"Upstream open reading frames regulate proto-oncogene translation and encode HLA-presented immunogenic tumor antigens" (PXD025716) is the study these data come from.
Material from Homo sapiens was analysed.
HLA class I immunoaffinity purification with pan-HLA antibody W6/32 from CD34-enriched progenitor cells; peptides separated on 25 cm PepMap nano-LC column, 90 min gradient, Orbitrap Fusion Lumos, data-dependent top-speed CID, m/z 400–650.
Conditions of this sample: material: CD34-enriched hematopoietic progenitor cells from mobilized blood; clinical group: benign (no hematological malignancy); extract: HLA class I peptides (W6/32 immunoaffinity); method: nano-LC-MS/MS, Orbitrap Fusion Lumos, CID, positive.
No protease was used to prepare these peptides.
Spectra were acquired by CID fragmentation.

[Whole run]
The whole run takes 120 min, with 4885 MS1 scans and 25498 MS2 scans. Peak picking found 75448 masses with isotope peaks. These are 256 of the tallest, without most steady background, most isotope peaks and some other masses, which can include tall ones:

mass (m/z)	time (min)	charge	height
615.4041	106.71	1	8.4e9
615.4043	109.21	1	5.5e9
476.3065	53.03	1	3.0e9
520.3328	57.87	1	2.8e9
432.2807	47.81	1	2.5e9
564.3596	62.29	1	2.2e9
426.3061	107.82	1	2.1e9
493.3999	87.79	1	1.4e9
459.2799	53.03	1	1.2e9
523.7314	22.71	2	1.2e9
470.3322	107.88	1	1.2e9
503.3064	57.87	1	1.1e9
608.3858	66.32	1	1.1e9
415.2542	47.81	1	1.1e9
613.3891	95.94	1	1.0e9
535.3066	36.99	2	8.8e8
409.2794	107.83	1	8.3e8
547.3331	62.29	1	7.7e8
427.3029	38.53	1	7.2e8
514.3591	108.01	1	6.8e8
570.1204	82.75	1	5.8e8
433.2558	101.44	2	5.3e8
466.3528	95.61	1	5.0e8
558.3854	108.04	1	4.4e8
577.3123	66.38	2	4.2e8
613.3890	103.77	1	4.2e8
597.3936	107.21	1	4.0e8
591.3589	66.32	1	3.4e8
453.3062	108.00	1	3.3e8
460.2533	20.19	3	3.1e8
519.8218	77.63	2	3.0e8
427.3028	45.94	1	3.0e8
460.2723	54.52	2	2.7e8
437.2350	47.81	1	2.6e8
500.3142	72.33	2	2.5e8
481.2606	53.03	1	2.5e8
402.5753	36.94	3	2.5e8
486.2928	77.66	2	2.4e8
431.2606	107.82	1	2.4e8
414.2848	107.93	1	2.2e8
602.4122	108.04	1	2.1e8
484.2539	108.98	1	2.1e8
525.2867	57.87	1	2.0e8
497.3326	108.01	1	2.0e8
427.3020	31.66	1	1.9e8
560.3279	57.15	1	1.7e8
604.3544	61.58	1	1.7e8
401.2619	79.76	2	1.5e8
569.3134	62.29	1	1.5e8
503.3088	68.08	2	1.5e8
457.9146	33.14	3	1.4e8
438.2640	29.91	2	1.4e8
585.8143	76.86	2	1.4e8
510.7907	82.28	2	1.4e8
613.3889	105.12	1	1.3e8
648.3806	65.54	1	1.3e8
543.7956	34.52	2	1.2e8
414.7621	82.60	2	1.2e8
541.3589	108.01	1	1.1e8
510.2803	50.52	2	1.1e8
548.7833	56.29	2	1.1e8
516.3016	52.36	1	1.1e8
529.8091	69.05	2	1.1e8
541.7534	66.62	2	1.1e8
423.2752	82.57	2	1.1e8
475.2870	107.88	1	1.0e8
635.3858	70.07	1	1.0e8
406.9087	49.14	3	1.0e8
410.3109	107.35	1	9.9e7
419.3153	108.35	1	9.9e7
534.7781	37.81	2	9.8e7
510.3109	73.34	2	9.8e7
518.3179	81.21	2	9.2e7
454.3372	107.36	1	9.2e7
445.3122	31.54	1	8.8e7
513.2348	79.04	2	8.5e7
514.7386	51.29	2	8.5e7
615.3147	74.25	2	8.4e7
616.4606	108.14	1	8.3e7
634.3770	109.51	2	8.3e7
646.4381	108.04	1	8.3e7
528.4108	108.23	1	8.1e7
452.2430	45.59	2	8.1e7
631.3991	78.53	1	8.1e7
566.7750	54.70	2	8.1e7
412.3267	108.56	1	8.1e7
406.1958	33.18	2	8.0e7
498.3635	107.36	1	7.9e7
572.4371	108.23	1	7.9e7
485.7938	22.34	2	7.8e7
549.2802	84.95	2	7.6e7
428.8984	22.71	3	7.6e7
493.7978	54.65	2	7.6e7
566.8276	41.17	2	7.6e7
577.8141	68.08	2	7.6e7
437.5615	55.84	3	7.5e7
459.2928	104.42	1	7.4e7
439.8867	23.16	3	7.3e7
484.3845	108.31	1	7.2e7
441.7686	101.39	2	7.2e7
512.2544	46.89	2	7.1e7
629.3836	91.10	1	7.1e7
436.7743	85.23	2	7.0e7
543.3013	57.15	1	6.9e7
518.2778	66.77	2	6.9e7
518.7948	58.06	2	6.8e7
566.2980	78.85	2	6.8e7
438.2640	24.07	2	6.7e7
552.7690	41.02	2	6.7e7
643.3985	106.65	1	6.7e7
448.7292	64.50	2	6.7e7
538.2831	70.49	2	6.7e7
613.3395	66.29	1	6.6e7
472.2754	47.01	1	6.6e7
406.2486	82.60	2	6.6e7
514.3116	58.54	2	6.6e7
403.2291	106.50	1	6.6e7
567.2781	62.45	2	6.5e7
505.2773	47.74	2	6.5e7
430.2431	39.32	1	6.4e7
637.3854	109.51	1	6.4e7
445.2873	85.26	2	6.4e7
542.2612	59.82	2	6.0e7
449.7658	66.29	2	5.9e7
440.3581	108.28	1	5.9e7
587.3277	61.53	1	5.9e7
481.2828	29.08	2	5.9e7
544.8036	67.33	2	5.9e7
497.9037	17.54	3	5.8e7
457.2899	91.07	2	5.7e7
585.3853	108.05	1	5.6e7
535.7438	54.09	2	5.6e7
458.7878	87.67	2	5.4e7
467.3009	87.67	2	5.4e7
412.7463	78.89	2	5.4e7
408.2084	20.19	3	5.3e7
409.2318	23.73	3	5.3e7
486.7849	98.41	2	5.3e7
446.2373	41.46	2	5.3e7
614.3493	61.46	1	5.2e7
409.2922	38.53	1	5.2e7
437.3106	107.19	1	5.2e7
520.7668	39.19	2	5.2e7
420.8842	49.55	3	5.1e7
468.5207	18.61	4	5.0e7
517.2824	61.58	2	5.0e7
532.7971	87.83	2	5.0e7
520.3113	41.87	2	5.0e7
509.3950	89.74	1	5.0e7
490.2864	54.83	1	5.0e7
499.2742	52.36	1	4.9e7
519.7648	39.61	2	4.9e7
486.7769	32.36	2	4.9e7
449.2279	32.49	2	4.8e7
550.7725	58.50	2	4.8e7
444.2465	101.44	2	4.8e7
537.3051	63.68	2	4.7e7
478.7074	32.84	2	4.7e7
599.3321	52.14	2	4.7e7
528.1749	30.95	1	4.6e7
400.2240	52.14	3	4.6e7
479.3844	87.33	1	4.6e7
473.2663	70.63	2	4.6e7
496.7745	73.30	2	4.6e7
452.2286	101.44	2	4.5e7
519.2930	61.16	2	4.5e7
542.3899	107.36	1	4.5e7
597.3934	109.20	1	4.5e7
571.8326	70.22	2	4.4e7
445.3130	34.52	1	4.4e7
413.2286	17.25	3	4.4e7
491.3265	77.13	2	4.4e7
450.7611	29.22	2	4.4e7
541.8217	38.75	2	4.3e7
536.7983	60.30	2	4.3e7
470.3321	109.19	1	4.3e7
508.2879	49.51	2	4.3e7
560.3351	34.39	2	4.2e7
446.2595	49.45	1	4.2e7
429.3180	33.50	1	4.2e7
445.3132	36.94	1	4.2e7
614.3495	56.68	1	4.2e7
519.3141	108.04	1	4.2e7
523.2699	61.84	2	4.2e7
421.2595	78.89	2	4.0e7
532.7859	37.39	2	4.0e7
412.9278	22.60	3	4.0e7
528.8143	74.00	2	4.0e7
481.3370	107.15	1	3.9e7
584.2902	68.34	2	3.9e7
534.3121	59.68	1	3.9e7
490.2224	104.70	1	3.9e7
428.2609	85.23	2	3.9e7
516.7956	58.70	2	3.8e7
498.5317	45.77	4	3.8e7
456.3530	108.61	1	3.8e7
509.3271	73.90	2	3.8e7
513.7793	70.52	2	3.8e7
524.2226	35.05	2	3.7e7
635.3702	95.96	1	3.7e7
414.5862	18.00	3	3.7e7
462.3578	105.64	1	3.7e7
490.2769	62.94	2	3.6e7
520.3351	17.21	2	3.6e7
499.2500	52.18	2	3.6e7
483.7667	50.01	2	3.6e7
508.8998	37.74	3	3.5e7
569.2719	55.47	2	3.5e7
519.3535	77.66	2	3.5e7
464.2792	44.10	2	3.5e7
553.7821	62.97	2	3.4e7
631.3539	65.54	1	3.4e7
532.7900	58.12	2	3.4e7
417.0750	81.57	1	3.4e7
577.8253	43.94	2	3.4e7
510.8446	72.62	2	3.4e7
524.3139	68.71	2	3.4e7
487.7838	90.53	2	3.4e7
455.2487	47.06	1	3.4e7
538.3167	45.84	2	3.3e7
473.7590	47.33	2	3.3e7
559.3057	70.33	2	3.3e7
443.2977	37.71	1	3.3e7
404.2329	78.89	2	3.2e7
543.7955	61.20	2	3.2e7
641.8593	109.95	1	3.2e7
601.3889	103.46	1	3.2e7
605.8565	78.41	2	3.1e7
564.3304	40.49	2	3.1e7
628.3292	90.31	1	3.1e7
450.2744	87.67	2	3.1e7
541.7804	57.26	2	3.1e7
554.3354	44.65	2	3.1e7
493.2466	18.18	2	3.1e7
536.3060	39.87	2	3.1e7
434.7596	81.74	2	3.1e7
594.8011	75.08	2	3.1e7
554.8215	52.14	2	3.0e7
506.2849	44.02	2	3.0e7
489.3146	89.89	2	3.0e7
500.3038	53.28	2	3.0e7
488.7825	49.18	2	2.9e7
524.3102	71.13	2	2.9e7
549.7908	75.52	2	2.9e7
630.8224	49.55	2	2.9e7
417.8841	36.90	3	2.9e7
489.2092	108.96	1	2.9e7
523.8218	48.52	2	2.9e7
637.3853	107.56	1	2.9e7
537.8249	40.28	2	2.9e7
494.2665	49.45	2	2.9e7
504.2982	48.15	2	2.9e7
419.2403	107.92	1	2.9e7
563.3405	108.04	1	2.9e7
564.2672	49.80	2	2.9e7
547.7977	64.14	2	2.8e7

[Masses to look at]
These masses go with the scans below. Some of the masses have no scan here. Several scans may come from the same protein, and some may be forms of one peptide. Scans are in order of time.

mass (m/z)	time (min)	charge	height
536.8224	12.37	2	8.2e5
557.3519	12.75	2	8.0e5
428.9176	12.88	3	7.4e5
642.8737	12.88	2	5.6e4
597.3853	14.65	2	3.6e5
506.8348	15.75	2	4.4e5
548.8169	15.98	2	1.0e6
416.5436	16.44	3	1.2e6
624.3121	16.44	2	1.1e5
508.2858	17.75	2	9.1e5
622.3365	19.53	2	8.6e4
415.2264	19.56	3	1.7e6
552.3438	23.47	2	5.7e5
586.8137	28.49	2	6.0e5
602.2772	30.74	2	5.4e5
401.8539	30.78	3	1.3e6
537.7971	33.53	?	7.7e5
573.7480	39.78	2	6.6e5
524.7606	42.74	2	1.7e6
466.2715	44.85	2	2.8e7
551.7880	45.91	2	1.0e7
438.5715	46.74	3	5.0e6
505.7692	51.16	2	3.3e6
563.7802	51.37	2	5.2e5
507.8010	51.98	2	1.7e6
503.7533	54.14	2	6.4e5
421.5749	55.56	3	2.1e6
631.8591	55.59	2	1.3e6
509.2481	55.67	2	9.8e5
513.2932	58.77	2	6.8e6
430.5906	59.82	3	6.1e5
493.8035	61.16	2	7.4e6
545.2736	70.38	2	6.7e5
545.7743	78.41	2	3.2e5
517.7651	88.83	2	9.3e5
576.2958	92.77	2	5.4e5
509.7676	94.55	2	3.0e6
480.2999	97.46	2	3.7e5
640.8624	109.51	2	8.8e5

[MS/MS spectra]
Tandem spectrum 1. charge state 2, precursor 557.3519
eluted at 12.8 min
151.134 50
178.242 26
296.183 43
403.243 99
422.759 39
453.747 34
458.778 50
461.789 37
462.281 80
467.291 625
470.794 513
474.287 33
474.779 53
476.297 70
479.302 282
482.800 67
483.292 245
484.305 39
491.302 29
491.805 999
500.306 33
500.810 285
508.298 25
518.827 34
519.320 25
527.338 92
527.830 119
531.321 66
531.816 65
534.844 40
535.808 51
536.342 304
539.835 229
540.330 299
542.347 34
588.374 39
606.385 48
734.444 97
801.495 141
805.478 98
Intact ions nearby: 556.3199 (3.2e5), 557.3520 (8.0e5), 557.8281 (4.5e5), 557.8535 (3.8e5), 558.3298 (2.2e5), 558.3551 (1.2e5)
First choice: RRKVSAQRL
Match probability: 0.90
Marked peaks: 491.805 (b8^2+); 470.794 (y8-NH3^2+); 479.302 (y8^2+); 483.292 (b8-NH3^2+); 801.495 (y7); 482.800 (b8-H2O^2+); 296.183 (b2-NH3)

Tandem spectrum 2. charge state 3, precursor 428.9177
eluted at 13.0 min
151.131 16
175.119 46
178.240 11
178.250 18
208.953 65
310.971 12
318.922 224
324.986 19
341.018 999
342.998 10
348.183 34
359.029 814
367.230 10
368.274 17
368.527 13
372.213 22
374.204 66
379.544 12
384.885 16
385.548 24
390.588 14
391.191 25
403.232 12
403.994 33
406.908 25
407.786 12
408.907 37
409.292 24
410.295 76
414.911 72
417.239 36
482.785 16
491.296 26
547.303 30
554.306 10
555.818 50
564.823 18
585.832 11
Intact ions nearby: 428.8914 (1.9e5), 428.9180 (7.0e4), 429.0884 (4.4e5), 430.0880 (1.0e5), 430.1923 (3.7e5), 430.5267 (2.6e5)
First choice: RRVYRLHER
Match probability: 0.90
Marked peaks: 555.818 (b8^2+); 175.119 (y1); 547.303 (b8-NH3^2+); 491.296 (b7^2+); 564.823 (y8^2+); 482.785 (b7-NH3^2+); 554.306 (y4)

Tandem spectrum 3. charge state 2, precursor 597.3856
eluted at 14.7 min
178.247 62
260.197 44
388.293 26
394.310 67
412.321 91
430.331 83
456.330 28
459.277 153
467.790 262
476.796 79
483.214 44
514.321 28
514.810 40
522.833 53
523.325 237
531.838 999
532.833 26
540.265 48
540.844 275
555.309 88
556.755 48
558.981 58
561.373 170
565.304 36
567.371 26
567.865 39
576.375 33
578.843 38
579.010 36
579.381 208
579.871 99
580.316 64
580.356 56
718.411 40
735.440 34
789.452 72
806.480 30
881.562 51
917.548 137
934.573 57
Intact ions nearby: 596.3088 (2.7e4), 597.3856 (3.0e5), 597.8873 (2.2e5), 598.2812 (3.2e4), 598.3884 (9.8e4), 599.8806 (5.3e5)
First choice: RRFFKAKKL
Match probability: 0.99
Marked peaks: 531.838 (b8^2+); 467.790 (b7^2+); 523.325 (b8-NH3^2+); 459.277 (b7-NH3^2+); 917.548 (b7-NH3); 789.452 (b6-NH3); 934.573 (b7); 522.833 (b8-H2O^2+); 881.562 (y7); 260.197 (y2); 718.411 (b5-NH3); 735.440 (b5); 806.480 (b6); 456.330 (internal KAKK); 388.293 (y3)

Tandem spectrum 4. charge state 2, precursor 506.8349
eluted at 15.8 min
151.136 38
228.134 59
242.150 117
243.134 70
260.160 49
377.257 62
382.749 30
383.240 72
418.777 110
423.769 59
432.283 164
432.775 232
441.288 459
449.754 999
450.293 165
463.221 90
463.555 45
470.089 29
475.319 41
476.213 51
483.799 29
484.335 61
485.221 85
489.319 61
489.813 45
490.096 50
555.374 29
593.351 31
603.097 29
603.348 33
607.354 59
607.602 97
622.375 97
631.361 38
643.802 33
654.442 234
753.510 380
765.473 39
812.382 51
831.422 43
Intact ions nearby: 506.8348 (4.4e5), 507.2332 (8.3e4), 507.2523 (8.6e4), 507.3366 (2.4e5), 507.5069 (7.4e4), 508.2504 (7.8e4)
First choice: KRAKAVVQL
Match probability: 0.99
Marked peaks: 441.288 (b8^2+); 753.510 (b7); 654.442 (b6); 432.775 (b8-NH3^2+); 432.283 (b8-H2O^2+); 242.150 (y2-H2O); 243.134 (y2-NH3); 377.257 (b7^2+); 484.335 (b4); 260.160 (y2); 555.374 (b5)

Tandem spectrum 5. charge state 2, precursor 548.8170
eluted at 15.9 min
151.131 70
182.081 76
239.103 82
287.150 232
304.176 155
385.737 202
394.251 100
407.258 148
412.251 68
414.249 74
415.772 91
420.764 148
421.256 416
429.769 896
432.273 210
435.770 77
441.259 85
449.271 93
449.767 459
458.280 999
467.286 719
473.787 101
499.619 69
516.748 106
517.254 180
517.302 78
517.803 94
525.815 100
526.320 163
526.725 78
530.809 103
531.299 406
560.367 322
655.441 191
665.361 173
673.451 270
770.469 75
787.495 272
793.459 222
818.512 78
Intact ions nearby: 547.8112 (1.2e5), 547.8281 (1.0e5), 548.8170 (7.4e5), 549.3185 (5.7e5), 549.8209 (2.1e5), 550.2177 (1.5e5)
First choice: FRKKLNAGY
Match probability: 0.99
Marked peaks: 458.280 (b8^2+); 429.769 (b7^2+); 449.767 (b8-NH3^2+); 421.256 (b7-NH3^2+); 560.367 (b4); 787.495 (b6); 673.451 (b5); 287.150 (b2-NH3); 793.459 (y7); 432.273 (b3); 385.737 (b6-NH3^2+); 655.441 (b5-H2O); 665.361 (y6); 304.176 (b2); 420.764 (b7-H2O^2+); 394.251 (b6^2+); 449.271 (b8-H2O^2+); 239.103 (y2); 182.081 (y1); 770.469 (b6-NH3)

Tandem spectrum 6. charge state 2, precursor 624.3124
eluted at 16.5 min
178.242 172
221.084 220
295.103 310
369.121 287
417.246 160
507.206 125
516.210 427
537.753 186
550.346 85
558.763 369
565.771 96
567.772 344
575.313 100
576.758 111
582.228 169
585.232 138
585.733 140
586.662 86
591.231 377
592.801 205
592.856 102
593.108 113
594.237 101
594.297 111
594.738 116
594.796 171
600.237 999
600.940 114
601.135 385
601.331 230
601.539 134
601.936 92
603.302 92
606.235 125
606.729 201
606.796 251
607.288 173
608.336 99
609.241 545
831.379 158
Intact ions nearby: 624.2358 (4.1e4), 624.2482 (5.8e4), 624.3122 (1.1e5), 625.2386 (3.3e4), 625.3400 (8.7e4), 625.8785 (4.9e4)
First choice: RRMEEEERL
Match probability: 0.90
Marked peaks: 558.763 (b8^2+); 537.753 (y8-NH3^2+); 417.246 (y3); 831.379 (b6)

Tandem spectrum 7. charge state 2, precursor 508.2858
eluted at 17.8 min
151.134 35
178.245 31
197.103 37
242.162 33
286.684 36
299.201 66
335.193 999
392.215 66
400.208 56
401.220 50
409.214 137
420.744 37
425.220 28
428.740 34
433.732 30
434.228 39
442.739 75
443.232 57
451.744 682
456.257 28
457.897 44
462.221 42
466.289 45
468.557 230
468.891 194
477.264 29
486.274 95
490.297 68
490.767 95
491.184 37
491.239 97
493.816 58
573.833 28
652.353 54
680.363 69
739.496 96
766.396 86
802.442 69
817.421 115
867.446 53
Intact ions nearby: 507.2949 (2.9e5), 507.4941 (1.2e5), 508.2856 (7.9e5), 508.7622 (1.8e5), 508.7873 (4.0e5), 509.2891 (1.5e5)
First choice: GRLRADNTL
Match probability: 0.99
Marked peaks: 335.193 (b6^2+); 766.396 (b7-NH3); 442.739 (b8^2+); 802.442 (y7); 392.215 (b7^2+); 652.353 (b6-NH3); 867.446 (b8-NH3); 466.289 (b4-NH3); 462.221 (y4); 434.228 (b8-NH3^2+); 197.103 (b2-NH3); 242.162 (b4^2+); 433.732 (b8-H2O^2+); 456.257 (internal LRAD)

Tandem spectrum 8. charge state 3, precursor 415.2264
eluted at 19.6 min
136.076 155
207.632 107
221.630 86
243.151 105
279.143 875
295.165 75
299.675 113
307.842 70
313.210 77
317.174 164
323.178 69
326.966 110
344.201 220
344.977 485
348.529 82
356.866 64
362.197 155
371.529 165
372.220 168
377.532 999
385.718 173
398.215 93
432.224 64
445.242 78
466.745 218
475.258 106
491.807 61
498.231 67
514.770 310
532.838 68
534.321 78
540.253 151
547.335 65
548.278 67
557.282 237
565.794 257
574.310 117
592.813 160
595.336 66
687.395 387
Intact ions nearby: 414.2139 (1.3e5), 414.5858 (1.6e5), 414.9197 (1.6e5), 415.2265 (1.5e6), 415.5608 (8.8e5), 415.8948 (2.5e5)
First choice: RREDVRHYL
Match probability: 0.99
Marked peaks: 279.143 (b4^2+); 687.395 (y5); 557.282 (b4); 344.201 (y5^2+); 466.745 (b7-NH3^2+); 136.076 (imm Y); 540.253 (b4-NH3); 475.258 (b7^2+); 398.215 (b6-NH3^2+); 221.630 (b3^2+); 313.210 (b2); 295.165 (y2); 548.278 (b8-NH3^2+); 432.224 (y3)

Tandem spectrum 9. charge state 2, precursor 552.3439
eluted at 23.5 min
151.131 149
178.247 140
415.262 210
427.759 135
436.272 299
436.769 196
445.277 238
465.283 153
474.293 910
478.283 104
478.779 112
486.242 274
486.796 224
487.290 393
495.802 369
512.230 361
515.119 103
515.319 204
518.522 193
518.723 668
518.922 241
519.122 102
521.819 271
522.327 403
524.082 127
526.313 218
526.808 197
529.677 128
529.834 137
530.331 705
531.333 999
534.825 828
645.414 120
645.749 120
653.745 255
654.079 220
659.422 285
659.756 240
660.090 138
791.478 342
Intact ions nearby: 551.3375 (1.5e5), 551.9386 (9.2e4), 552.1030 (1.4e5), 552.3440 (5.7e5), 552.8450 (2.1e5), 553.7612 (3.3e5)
First choice: RRFLAARTL
Match probability: 0.99
Marked peaks: 474.293 (y8^2+); 791.478 (y7); 436.272 (b7^2+); 486.796 (b8^2+); 465.283 (y8-H2O^2+); 427.759 (b7-NH3^2+); 478.283 (b8-NH3^2+)

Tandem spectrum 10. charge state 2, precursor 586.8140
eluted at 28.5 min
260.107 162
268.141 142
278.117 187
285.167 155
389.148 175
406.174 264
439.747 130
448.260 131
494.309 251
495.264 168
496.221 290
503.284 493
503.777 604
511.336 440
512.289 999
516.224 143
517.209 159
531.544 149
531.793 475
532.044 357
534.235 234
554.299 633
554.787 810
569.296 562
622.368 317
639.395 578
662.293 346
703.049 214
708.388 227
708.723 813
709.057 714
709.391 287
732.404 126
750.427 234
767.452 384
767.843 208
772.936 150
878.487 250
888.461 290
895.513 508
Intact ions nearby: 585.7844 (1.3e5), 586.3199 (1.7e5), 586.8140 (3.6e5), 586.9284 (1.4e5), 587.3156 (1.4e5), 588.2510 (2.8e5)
First choice: QRILQQQQM
Match probability: 0.99
Marked peaks: 512.289 (b8^2+); 503.777 (b8-NH3^2+); 639.395 (b5); 895.513 (b7); 503.284 (b8-H2O^2+); 511.336 (b4); 767.452 (b6); 662.293 (y5); 622.368 (b5-NH3); 888.461 (y7); 406.174 (y3); 494.309 (b4-NH3); 878.487 (b7-NH3); 534.235 (y4); 750.427 (b6-NH3); 278.117 (y2); 389.148 (y3-NH3); 260.107 (y2-H2O); 517.209 (y4-NH3); 285.167 (b2); 516.224 (y4-H2O); 268.141 (b2-NH3); 448.260 (b7^2+); 439.747 (b7-NH3^2+)

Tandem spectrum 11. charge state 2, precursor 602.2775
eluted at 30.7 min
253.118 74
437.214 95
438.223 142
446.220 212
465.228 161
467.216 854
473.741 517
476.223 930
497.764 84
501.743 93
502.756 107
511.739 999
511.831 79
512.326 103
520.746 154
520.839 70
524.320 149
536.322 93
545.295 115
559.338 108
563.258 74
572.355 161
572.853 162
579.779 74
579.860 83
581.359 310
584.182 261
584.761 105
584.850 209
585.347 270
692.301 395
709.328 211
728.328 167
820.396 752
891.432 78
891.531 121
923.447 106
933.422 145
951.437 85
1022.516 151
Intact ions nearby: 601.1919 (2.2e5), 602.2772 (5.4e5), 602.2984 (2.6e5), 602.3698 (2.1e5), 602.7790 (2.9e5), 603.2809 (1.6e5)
First choice: GRFDSEKMAY
Match probability: 0.99
Marked peaks: 511.739 (b9^2+); 476.223 (b4); 467.216 (b8-H2O^2+); 820.396 (b7); 692.301 (b6); 728.328 (y6); 933.422 (b8-H2O); 923.447 (a8); 951.437 (b8); 253.118 (y2); 563.258 (b5)

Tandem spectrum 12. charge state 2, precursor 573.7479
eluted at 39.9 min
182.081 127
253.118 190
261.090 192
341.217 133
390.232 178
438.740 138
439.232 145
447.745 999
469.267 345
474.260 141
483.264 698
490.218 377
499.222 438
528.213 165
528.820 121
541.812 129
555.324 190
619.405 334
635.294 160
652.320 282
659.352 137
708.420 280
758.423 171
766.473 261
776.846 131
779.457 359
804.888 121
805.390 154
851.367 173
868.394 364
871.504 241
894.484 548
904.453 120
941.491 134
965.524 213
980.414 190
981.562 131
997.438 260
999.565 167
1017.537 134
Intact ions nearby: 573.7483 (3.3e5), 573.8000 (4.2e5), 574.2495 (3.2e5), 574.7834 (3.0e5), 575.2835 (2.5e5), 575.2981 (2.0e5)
First choice: QRGYFSEEM
Match probability: 0.90
Marked peaks: 499.222 (b8^2+); 490.218 (b8-H2O^2+); 868.394 (b7); 652.320 (b5); 997.438 (b8); 261.090 (y2-H2O); 980.414 (b8-NH3); 851.367 (b7-NH3); 635.294 (b5-NH3)
Probably co-isolated: YRLPEVIQK/2 at m/z 573.34, with 659.352 (b5); 758.423 (b6); 871.504 (b7); 999.565 (b8)

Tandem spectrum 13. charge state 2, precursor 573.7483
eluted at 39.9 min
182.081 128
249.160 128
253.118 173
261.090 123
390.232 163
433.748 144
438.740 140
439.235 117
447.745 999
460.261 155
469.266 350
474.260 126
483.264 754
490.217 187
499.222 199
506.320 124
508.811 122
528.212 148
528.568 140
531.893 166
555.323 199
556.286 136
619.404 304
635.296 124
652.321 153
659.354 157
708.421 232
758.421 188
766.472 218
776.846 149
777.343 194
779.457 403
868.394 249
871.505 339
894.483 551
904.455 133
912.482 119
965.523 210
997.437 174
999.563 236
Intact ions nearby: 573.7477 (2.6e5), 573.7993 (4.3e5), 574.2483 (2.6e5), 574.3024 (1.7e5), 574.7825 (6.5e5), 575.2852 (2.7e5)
The same precursor as scan 12 and at about the same time. Shared peaks include scan 12's b5, b7, b8 and b8^2+.
First choice: QRGYFSEEM
Match probability: 0.90
Marked peaks: 868.394 (b7); 499.222 (b8^2+); 490.217 (b8-H2O^2+); 997.437 (b8); 652.321 (b5); 635.296 (b5-NH3); 261.090 (y2-H2O)
Probably co-isolated: YRLPEVIQK/2 at m/z 573.34, with 659.354 (b5); 758.421 (b6); 871.505 (b7); 999.563 (b8)

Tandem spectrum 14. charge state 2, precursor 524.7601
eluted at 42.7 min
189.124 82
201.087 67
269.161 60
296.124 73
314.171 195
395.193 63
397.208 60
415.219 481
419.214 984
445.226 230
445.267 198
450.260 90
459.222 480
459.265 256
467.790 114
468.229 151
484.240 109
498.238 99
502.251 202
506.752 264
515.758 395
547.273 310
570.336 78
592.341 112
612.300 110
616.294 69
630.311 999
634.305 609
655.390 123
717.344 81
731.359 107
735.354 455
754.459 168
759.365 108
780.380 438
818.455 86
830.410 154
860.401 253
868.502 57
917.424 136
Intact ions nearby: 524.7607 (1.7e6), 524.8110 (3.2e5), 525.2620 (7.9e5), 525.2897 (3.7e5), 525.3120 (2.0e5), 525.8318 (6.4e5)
First choice: AEITSQTEGL
Match probability: 0.99
Marked peaks: 630.311 (b6); 419.214 (y4); 634.305 (y6); 415.219 (b4); 735.354 (y7); 515.758 (prec-H2O^2+); 547.273 (y5); 860.401 (b8); 502.251 (b5); 314.171 (b3); 917.424 (b9); 612.300 (b6-H2O); 484.240 (b5-H2O); 731.359 (b7); 189.124 (y2); 717.344 (y7-H2O); 616.294 (y6-H2O); 201.087 (b2); 397.208 (b4-H2O)
Probably co-isolated: GRTNLIVNY/2 at m/z 525.29, with 296.124 (y2); 395.193 (y3); 655.390 (b6); 754.459 (b7); 868.502 (b8)

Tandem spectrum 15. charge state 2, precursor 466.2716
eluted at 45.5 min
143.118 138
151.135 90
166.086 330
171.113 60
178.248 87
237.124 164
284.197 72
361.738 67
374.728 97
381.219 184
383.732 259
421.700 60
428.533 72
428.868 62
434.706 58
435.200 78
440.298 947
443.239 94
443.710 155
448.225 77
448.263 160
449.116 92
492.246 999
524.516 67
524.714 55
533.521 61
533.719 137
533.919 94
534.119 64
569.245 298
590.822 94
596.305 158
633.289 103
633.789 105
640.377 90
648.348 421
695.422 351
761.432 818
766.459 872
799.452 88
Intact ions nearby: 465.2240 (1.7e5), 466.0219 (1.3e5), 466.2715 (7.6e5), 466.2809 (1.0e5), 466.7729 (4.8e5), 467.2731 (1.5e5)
First choice: GIIRPGTAF
Match probability: 0.99
Marked peaks: 492.246 (y5); 440.298 (b4); 766.459 (b8); 761.432 (y7); 648.348 (y6); 695.422 (b7); 166.086 (y1); 383.732 (b8^2+); 381.219 (y7^2+); 237.124 (y2); 143.118 (a2); 374.728 (b8-H2O^2+); 284.197 (b3); 171.113 (b2)

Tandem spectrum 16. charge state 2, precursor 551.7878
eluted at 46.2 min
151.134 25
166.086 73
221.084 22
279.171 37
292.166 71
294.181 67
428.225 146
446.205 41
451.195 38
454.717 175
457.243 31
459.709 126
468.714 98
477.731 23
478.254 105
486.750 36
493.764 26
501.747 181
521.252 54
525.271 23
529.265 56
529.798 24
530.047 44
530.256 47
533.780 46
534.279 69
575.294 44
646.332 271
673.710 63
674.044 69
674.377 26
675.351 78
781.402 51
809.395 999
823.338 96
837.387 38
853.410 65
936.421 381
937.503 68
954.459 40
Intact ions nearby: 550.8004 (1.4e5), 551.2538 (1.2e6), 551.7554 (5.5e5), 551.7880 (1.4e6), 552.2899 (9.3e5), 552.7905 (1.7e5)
First choice: GRVDFAYKF
Match probability: 0.99
Marked peaks: 809.395 (b7); 646.332 (b6); 428.225 (b4); 675.351 (y5); 166.086 (y1); 292.166 (internal YK); 294.181 (y2); 781.402 (a7); 575.294 (b5); 457.243 (y3)

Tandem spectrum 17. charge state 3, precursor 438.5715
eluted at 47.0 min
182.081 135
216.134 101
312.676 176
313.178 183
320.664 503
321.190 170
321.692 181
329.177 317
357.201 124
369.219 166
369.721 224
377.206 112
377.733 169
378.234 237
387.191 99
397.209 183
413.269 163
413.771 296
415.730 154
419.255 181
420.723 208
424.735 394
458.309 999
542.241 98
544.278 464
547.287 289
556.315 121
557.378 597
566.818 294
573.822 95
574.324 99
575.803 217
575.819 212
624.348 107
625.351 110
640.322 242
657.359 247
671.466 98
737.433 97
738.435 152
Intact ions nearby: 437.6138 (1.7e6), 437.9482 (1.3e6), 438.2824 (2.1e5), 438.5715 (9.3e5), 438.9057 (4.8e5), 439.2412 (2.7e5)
First choice: KRWADIFSKY
Match probability: 0.90
Marked peaks: 320.664 (b5-NH3^2+); 544.278 (y4); 329.177 (b5^2+); 566.818 (b9^2+); 657.359 (prec^2+); 640.322 (b5-NH3); 397.209 (y3); 182.081 (y1); 377.206 (b6-NH3^2+)

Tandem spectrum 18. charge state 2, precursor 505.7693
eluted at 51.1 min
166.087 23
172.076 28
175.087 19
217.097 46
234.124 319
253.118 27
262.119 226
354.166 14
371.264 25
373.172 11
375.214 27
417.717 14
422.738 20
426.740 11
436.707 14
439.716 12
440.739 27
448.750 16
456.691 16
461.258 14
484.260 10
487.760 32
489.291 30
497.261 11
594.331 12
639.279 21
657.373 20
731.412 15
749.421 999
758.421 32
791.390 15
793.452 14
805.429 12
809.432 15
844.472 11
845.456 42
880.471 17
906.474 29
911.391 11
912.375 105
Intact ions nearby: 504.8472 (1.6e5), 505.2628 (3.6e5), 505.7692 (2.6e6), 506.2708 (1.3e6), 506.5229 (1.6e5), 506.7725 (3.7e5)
First choice: NFPKVATSF
Match probability: 0.99
Marked peaks: 749.421 (y7); 234.124 (a2); 262.119 (b2); 845.456 (b8); 758.421 (b7); 253.118 (y2); 375.214 (y7^2+); 166.087 (y1); 657.373 (b6); 448.750 (y8^2+); 731.412 (y7-H2O); 354.166 (y3); 497.261 (prec-NH3^2+)

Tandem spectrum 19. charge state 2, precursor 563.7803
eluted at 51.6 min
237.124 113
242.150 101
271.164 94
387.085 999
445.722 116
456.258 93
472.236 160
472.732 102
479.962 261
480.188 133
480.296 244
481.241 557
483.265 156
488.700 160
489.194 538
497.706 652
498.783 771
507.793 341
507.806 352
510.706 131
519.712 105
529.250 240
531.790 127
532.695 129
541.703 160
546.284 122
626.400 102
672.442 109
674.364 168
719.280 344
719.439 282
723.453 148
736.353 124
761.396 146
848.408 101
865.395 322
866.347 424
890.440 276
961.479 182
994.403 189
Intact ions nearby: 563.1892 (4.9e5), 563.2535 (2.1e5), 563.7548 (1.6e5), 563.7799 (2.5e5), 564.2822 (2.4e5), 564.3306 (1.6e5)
First choice: QRYELAEAF
Match probability: 0.90
Marked peaks: 481.241 (b8^2+); 890.440 (b7); 961.479 (b8); 472.236 (b8-H2O^2+); 761.396 (b6); 445.722 (b7^2+); 237.124 (y2); 472.732 (b8-NH3^2+)

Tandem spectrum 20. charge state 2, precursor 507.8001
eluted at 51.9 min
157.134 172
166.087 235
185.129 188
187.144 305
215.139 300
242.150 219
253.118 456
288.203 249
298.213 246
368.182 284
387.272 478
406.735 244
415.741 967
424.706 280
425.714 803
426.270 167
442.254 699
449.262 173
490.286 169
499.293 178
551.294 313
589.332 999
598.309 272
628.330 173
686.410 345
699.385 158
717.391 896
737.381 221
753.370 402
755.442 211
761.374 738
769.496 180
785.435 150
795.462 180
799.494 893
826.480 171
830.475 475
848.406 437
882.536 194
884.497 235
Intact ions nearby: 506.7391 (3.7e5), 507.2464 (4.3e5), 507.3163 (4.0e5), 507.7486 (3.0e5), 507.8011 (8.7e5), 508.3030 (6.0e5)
First choice: ALLQSDVRL
Match probability: 0.99
Marked peaks: 589.332 (y5); 415.741 (y7^2+); 717.391 (y6); 442.254 (b8^2+); 387.272 (y3); 830.475 (y7); 288.203 (y2); 298.213 (b3); 406.735 (y7-H2O^2+); 242.150 (internal LQ); 185.129 (b2); 499.293 (prec-NH3^2+); 628.330 (b6); 157.134 (a2); 426.270 (b4); 699.385 (y6-H2O)

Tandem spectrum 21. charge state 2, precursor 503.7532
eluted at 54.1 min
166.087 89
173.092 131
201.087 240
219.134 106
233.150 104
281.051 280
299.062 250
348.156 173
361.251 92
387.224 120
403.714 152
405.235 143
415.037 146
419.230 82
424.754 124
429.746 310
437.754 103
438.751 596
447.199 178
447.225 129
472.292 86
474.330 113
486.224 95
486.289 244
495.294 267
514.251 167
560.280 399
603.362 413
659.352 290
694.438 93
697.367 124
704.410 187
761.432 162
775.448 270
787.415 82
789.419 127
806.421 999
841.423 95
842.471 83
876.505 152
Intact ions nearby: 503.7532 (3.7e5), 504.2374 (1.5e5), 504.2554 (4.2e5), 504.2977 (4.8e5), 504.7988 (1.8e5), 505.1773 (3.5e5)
First choice: AEFVIHSGF
Match probability: 0.99
Marked peaks: 806.421 (y7); 560.280 (y5); 659.352 (y6); 201.087 (b2); 447.199 (y4); 348.156 (b3); 403.714 (y7^2+); 173.092 (a2); 447.225 (b4); 697.367 (b6); 841.423 (b8); 166.087 (y1); 419.230 (a4)

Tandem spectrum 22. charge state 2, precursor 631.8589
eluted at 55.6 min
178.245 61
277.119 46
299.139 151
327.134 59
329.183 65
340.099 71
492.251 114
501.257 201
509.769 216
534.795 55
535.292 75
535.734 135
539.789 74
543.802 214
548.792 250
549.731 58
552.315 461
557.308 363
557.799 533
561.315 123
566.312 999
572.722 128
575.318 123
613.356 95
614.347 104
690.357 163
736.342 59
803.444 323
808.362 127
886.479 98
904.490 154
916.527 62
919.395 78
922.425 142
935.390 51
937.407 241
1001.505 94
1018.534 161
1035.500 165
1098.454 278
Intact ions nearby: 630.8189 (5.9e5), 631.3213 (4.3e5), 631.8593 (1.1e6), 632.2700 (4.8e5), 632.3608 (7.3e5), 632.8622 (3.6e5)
First choice: KRFEELTNLI
Match probability: 0.99
Marked peaks: 566.312 (b9^2+); 557.799 (b9-NH3^2+); 557.308 (b9-H2O^2+); 803.444 (b6); 509.769 (b8^2+); 501.257 (b8-NH3^2+); 690.357 (b5); 1018.534 (b8); 904.490 (b7); 561.315 (b4); 886.479 (b7-H2O); 1001.505 (b8-NH3); 329.183 (internal LTN); 277.119 (internal FE)

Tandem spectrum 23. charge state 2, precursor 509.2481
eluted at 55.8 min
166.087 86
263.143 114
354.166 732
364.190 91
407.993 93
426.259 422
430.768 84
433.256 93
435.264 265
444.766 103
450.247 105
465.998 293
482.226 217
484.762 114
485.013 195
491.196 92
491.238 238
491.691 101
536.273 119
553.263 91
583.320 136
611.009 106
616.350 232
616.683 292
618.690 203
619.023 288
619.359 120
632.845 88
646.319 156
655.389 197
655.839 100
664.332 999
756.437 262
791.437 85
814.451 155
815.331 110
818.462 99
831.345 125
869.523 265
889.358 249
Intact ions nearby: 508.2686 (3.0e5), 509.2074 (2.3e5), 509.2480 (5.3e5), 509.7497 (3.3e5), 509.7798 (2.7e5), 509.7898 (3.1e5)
First choice: YSITAQSTF
Match probability: 0.99
Marked peaks: 664.332 (b6); 354.166 (y3); 482.226 (y4); 646.319 (b6-H2O); 536.273 (b5); 553.263 (y5); 364.190 (b3); 166.087 (y1)

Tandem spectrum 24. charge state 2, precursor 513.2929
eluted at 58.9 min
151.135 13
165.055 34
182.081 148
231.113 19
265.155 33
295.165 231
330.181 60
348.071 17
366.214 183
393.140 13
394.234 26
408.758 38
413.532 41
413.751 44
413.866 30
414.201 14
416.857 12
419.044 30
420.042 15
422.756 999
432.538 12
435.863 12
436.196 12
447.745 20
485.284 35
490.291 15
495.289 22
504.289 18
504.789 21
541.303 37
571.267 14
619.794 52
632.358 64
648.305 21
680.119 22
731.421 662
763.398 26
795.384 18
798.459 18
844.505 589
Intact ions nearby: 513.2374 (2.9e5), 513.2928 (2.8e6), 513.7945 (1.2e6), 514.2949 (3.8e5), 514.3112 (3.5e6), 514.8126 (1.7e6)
First choice: RAASVFVLY
Match probability: 0.99
Marked peaks: 422.756 (b8^2+); 731.421 (b7); 844.505 (b8); 295.165 (y2); 366.214 (b7^2+); 182.081 (y1); 632.358 (b6); 413.751 (b8-H2O^2+); 541.303 (y4); 485.284 (b5); 394.234 (y3); 504.789 (prec-H2O^2+ iso1); 504.289 (prec-H2O^2+)

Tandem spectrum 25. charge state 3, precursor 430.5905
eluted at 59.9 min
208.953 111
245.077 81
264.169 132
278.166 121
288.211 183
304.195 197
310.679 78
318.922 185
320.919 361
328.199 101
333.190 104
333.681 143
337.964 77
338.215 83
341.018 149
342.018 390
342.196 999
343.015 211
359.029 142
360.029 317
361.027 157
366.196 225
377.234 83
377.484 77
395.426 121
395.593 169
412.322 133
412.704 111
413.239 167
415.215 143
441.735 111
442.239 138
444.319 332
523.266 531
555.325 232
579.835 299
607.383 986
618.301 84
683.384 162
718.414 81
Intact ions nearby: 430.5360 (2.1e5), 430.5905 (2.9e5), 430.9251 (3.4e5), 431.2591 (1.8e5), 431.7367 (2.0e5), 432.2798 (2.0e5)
First choice: GRLDLQYAKLL
Match probability: 0.99
Marked peaks: 342.196 (b6^2+); 607.383 (y5); 444.319 (y4); 579.835 (b10^2+); 555.325 (b5); 304.195 (y5^2+); 683.384 (b6); 415.215 (b7-NH3^2+); 333.681 (b6-NH3^2+); 442.239 (b4); 278.166 (b5^2+); 333.190 (b6-H2O^2+); 718.414 (y6-NH3)

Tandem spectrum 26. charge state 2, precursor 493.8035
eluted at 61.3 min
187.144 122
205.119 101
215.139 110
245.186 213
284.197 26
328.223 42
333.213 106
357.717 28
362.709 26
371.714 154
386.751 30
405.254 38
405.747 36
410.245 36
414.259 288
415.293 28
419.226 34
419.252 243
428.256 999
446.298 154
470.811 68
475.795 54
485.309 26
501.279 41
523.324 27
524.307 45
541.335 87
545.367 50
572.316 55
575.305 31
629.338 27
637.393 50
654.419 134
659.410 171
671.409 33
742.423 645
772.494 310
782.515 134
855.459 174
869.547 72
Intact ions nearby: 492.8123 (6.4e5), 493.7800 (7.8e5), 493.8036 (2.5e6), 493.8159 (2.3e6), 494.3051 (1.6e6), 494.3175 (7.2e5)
First choice: GRSSIAGLLL
Match probability: 0.85
Lower-ranked matches: GRSVTAGIII - 0.10
Marked peaks for the first candidate: 428.256 (b9^2+); 742.423 (b8); 419.252 (b9-H2O^2+); 245.186 (y2); 371.714 (b8^2+); 572.316 (b6); 501.279 (b5); 415.293 (y4); 629.338 (b7); 362.709 (b8-H2O^2+); 284.197 (internal GLL)
Probably co-isolated: TLLNVIKSV/2 at m/z 493.82, with 205.119 (y2); 215.139 (b2); 328.223 (b3); 333.213 (y3); 446.298 (y4); 541.335 (b5); 545.367 (y5); 654.419 (b6); 659.410 (y6); 772.494 (y7); 782.515 (b7); 869.547 (b8)

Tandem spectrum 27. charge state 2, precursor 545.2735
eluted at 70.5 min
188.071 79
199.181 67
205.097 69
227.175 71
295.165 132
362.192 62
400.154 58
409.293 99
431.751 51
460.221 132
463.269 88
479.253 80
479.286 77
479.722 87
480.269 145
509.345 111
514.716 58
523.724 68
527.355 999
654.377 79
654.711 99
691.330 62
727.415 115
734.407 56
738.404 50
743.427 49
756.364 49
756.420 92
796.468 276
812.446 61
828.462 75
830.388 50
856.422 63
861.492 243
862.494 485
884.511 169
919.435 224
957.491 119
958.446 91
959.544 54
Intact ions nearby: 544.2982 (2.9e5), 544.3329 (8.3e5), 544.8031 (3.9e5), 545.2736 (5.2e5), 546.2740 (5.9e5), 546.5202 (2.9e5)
First choice: GLYDMHIQL
Match probability: 0.90
Marked peaks: 919.435 (y7); 460.221 (y7^2+); 958.446 (b8); 479.722 (b8^2+); 830.388 (b7)

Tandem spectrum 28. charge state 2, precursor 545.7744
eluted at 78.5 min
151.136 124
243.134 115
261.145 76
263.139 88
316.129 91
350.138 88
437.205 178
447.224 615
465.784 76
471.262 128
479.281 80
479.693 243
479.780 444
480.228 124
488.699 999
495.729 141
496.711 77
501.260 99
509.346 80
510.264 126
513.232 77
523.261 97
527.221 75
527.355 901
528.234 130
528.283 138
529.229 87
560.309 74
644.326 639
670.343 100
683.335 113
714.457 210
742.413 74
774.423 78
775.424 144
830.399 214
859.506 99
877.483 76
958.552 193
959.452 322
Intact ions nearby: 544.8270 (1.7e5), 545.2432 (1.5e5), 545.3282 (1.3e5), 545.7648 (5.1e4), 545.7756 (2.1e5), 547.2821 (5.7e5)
First choice: EEGKSLWEL
Match probability: 0.75
Lower-ranked matches: LQDSSIWEL - 0.20
Marked peaks for the first candidate: 644.326 (b6); 447.224 (y3); 959.452 (b8); 830.399 (b7); 480.228 (b8^2+); 243.134 (y2-H2O); 513.232 (b5-H2O); 261.145 (y2); 560.309 (y4)

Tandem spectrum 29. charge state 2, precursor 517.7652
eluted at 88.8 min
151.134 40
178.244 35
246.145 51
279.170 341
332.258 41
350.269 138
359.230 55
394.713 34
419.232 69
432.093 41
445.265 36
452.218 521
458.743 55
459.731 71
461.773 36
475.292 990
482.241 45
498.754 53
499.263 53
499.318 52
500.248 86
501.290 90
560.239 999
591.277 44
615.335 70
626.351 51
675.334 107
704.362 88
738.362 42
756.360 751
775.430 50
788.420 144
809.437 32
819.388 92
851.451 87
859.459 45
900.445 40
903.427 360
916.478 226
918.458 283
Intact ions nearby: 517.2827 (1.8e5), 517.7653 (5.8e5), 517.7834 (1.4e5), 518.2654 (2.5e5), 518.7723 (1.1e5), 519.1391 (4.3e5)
First choice: SM[Oxidation]DPLPVFL
Match probability: 0.90
Marked peaks: 560.239 (b5); 475.292 (y4); 756.360 (b7); 903.427 (b8); 279.170 (y2)

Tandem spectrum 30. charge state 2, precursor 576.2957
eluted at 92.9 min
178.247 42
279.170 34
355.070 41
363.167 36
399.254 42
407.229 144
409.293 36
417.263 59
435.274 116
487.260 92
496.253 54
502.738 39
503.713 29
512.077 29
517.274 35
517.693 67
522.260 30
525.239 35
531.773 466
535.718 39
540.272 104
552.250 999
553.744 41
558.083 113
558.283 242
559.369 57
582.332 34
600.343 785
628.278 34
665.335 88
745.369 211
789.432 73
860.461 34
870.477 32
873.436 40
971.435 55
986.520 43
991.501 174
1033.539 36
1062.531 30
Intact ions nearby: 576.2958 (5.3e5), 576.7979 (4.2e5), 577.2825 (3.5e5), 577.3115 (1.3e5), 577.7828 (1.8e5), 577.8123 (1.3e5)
First choice: MLLEIPYMAA
Match probability: 0.99
Marked peaks: 552.250 (y5); 600.343 (b5); 991.501 (b8); 487.260 (b4); 665.335 (y6); 860.461 (b7); 582.332 (b5-H2O); 1062.531 (b9)

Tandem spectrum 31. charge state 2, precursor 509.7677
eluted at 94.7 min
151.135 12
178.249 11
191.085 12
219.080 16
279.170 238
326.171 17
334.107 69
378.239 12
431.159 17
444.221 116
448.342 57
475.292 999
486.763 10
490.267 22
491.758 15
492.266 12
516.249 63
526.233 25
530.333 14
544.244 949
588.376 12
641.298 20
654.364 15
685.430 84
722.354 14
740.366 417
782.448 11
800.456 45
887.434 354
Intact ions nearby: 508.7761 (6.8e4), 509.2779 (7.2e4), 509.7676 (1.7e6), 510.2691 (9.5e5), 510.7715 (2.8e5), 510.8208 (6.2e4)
Against scan 29, the neutral mass is about 16.00 Da lighter. The peaks in common include that scan's y2 and y4. Shifted by that mass: scan 29's b5 to 544.244, b7 to 740.366, b8 to 887.434.
First choice: SMDPLPVFL
Match probability: 0.99
Marked peaks: 475.292 (y4); 544.244 (b5); 740.366 (b7); 887.434 (b8); 279.170 (y2); 685.430 (y6); 334.107 (b3); 516.249 (a5); 800.456 (y7); 526.233 (b5-H2O); 641.298 (b6); 431.159 (b4); 326.171 (internal DPL); 219.080 (b2); 722.354 (b7-H2O); 378.239 (y3); 588.376 (y5); 191.085 (a2); 782.448 (y7-H2O)

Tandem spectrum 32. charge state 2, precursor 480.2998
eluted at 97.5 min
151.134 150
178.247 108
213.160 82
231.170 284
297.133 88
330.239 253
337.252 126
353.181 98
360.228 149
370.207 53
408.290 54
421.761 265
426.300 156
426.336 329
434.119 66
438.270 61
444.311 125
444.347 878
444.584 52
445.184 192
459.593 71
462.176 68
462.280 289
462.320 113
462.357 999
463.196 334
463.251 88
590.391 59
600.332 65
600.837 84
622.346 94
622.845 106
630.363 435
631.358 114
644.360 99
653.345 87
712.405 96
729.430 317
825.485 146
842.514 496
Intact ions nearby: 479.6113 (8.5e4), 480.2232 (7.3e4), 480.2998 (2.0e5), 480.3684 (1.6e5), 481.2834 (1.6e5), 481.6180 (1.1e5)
First choice: ALANLFVIV
Match probability: 0.98
Marked peaks: 842.514 (b8); 630.363 (b6); 729.430 (b7); 231.170 (y2); 330.239 (y3); 360.228 (internal LFV); 825.485 (b8-NH3); 353.181 (b4-NH3); 712.405 (b7-NH3); 213.160 (y2-H2O); 590.391 (y5); 370.207 (b4)

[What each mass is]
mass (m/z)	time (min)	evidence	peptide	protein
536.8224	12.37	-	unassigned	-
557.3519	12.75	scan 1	RRKVSAQRL	PLEC
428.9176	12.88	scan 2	RRVYRLHER	PLEC
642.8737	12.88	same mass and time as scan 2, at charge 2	RRVYRLHER	PLEC
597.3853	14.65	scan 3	RRFFKAKKL	TMED10
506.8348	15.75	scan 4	KRAKAVVQL	PLEC
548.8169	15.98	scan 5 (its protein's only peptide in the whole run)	FRKKLNAGY	WDHD1 (rests on one peptide)
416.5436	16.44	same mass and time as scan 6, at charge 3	RRMEEEERL	PLEC
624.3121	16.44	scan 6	RRMEEEERL	PLEC
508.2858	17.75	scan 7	GRLRADNTL	FES
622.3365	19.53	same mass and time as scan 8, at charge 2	RREDVRHYL	PLEC
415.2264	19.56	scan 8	RREDVRHYL	PLEC
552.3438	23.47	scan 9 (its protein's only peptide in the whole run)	RRFLAARTL	EEF2KMT (rests on one peptide)
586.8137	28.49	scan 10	QRILQQQQM	CREBBP
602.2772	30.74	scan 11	GRFDSEKMAY	CLCN7
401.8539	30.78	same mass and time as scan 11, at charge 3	GRFDSEKMAY	CLCN7
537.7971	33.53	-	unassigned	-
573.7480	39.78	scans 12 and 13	QRGYFSEEM	PLEC
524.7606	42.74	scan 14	AEITSQTEGL	FES
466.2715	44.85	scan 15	GIIRPGTAF	PLEC
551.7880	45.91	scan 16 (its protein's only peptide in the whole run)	GRVDFAYKF	PHC2 (rests on one peptide)
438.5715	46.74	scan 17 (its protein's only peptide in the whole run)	KRWADIFSKY	PLBD1 (rests on one peptide)
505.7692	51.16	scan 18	NFPKVATSF	POGZ
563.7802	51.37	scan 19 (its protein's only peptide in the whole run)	QRYELAEAF	UBR1 (rests on one peptide)
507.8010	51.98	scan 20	ALLQSDVRL	PLEC
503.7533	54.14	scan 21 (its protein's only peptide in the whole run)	AEFVIHSGF	SETD3 (rests on one peptide)
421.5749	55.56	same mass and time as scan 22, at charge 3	KRFEELTNLI	EIF3CL (or a close relative)
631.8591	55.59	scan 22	KRFEELTNLI	EIF3CL (or a close relative)
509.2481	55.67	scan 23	YSITAQSTF	RAP1A (or a close relative)
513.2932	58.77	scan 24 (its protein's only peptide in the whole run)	RAASVFVLY	POLE3 (rests on one peptide)
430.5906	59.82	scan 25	GRLDLQYAKLL	PLEC
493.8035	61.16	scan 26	GRSSIAGLLL	PLEC
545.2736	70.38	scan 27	GLYDMHIQL	CLCN7
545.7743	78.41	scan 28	EEGKSLWEL (uncertain)	ATP2A3, if the peptide is right
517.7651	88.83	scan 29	SM[Oxidation]DPLPVFL	POGZ
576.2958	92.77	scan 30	MLLEIPYMAA	EIF3CL (or a close relative)
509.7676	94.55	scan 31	SMDPLPVFL	POGZ
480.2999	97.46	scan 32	ALANLFVIV	UBE2J2
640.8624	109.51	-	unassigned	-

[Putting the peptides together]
- Scans 1, 2, 4, 6, 8, 12, 13, 15, 20, 25 and 26: 10 peptides of Plectin (PLEC, Q15149). These scans cover residues 554-562, 609-617, 732-742, 923-931, 1479-1487, 2787-2795, 2821-2829, 2831-2840, 3627-3635 and 4093-4101 of its 4684 residues.
- Scans 7 and 14: 2 peptides of Tyrosine-protein kinase Fes/Fps (FES, P07332). These scans cover residues 74-83 and 578-586 of its 822 residues.
- Scans 11 and 27: 2 peptides of H(+)/Cl(-) exchange transporter 7 (CLCN7, P51798). These scans cover residues 361-370 and 600-608 of its 805 residues.
- Scans 18, 29 and 31: 2 peptides of Pogo transposable element with ZNF domain (POGZ, Q7Z3K3). These scans cover residues 486-494 and 721-729 of its 1410 residues.
- Scans 22 and 30: 2 peptides of Eukaryotic translation initiation factor 3 subunit C-like protein (EIF3CL, B5ME19). These scans cover residues 55-64 and 692-701 of its 914 residues. Each could also come from a close relative.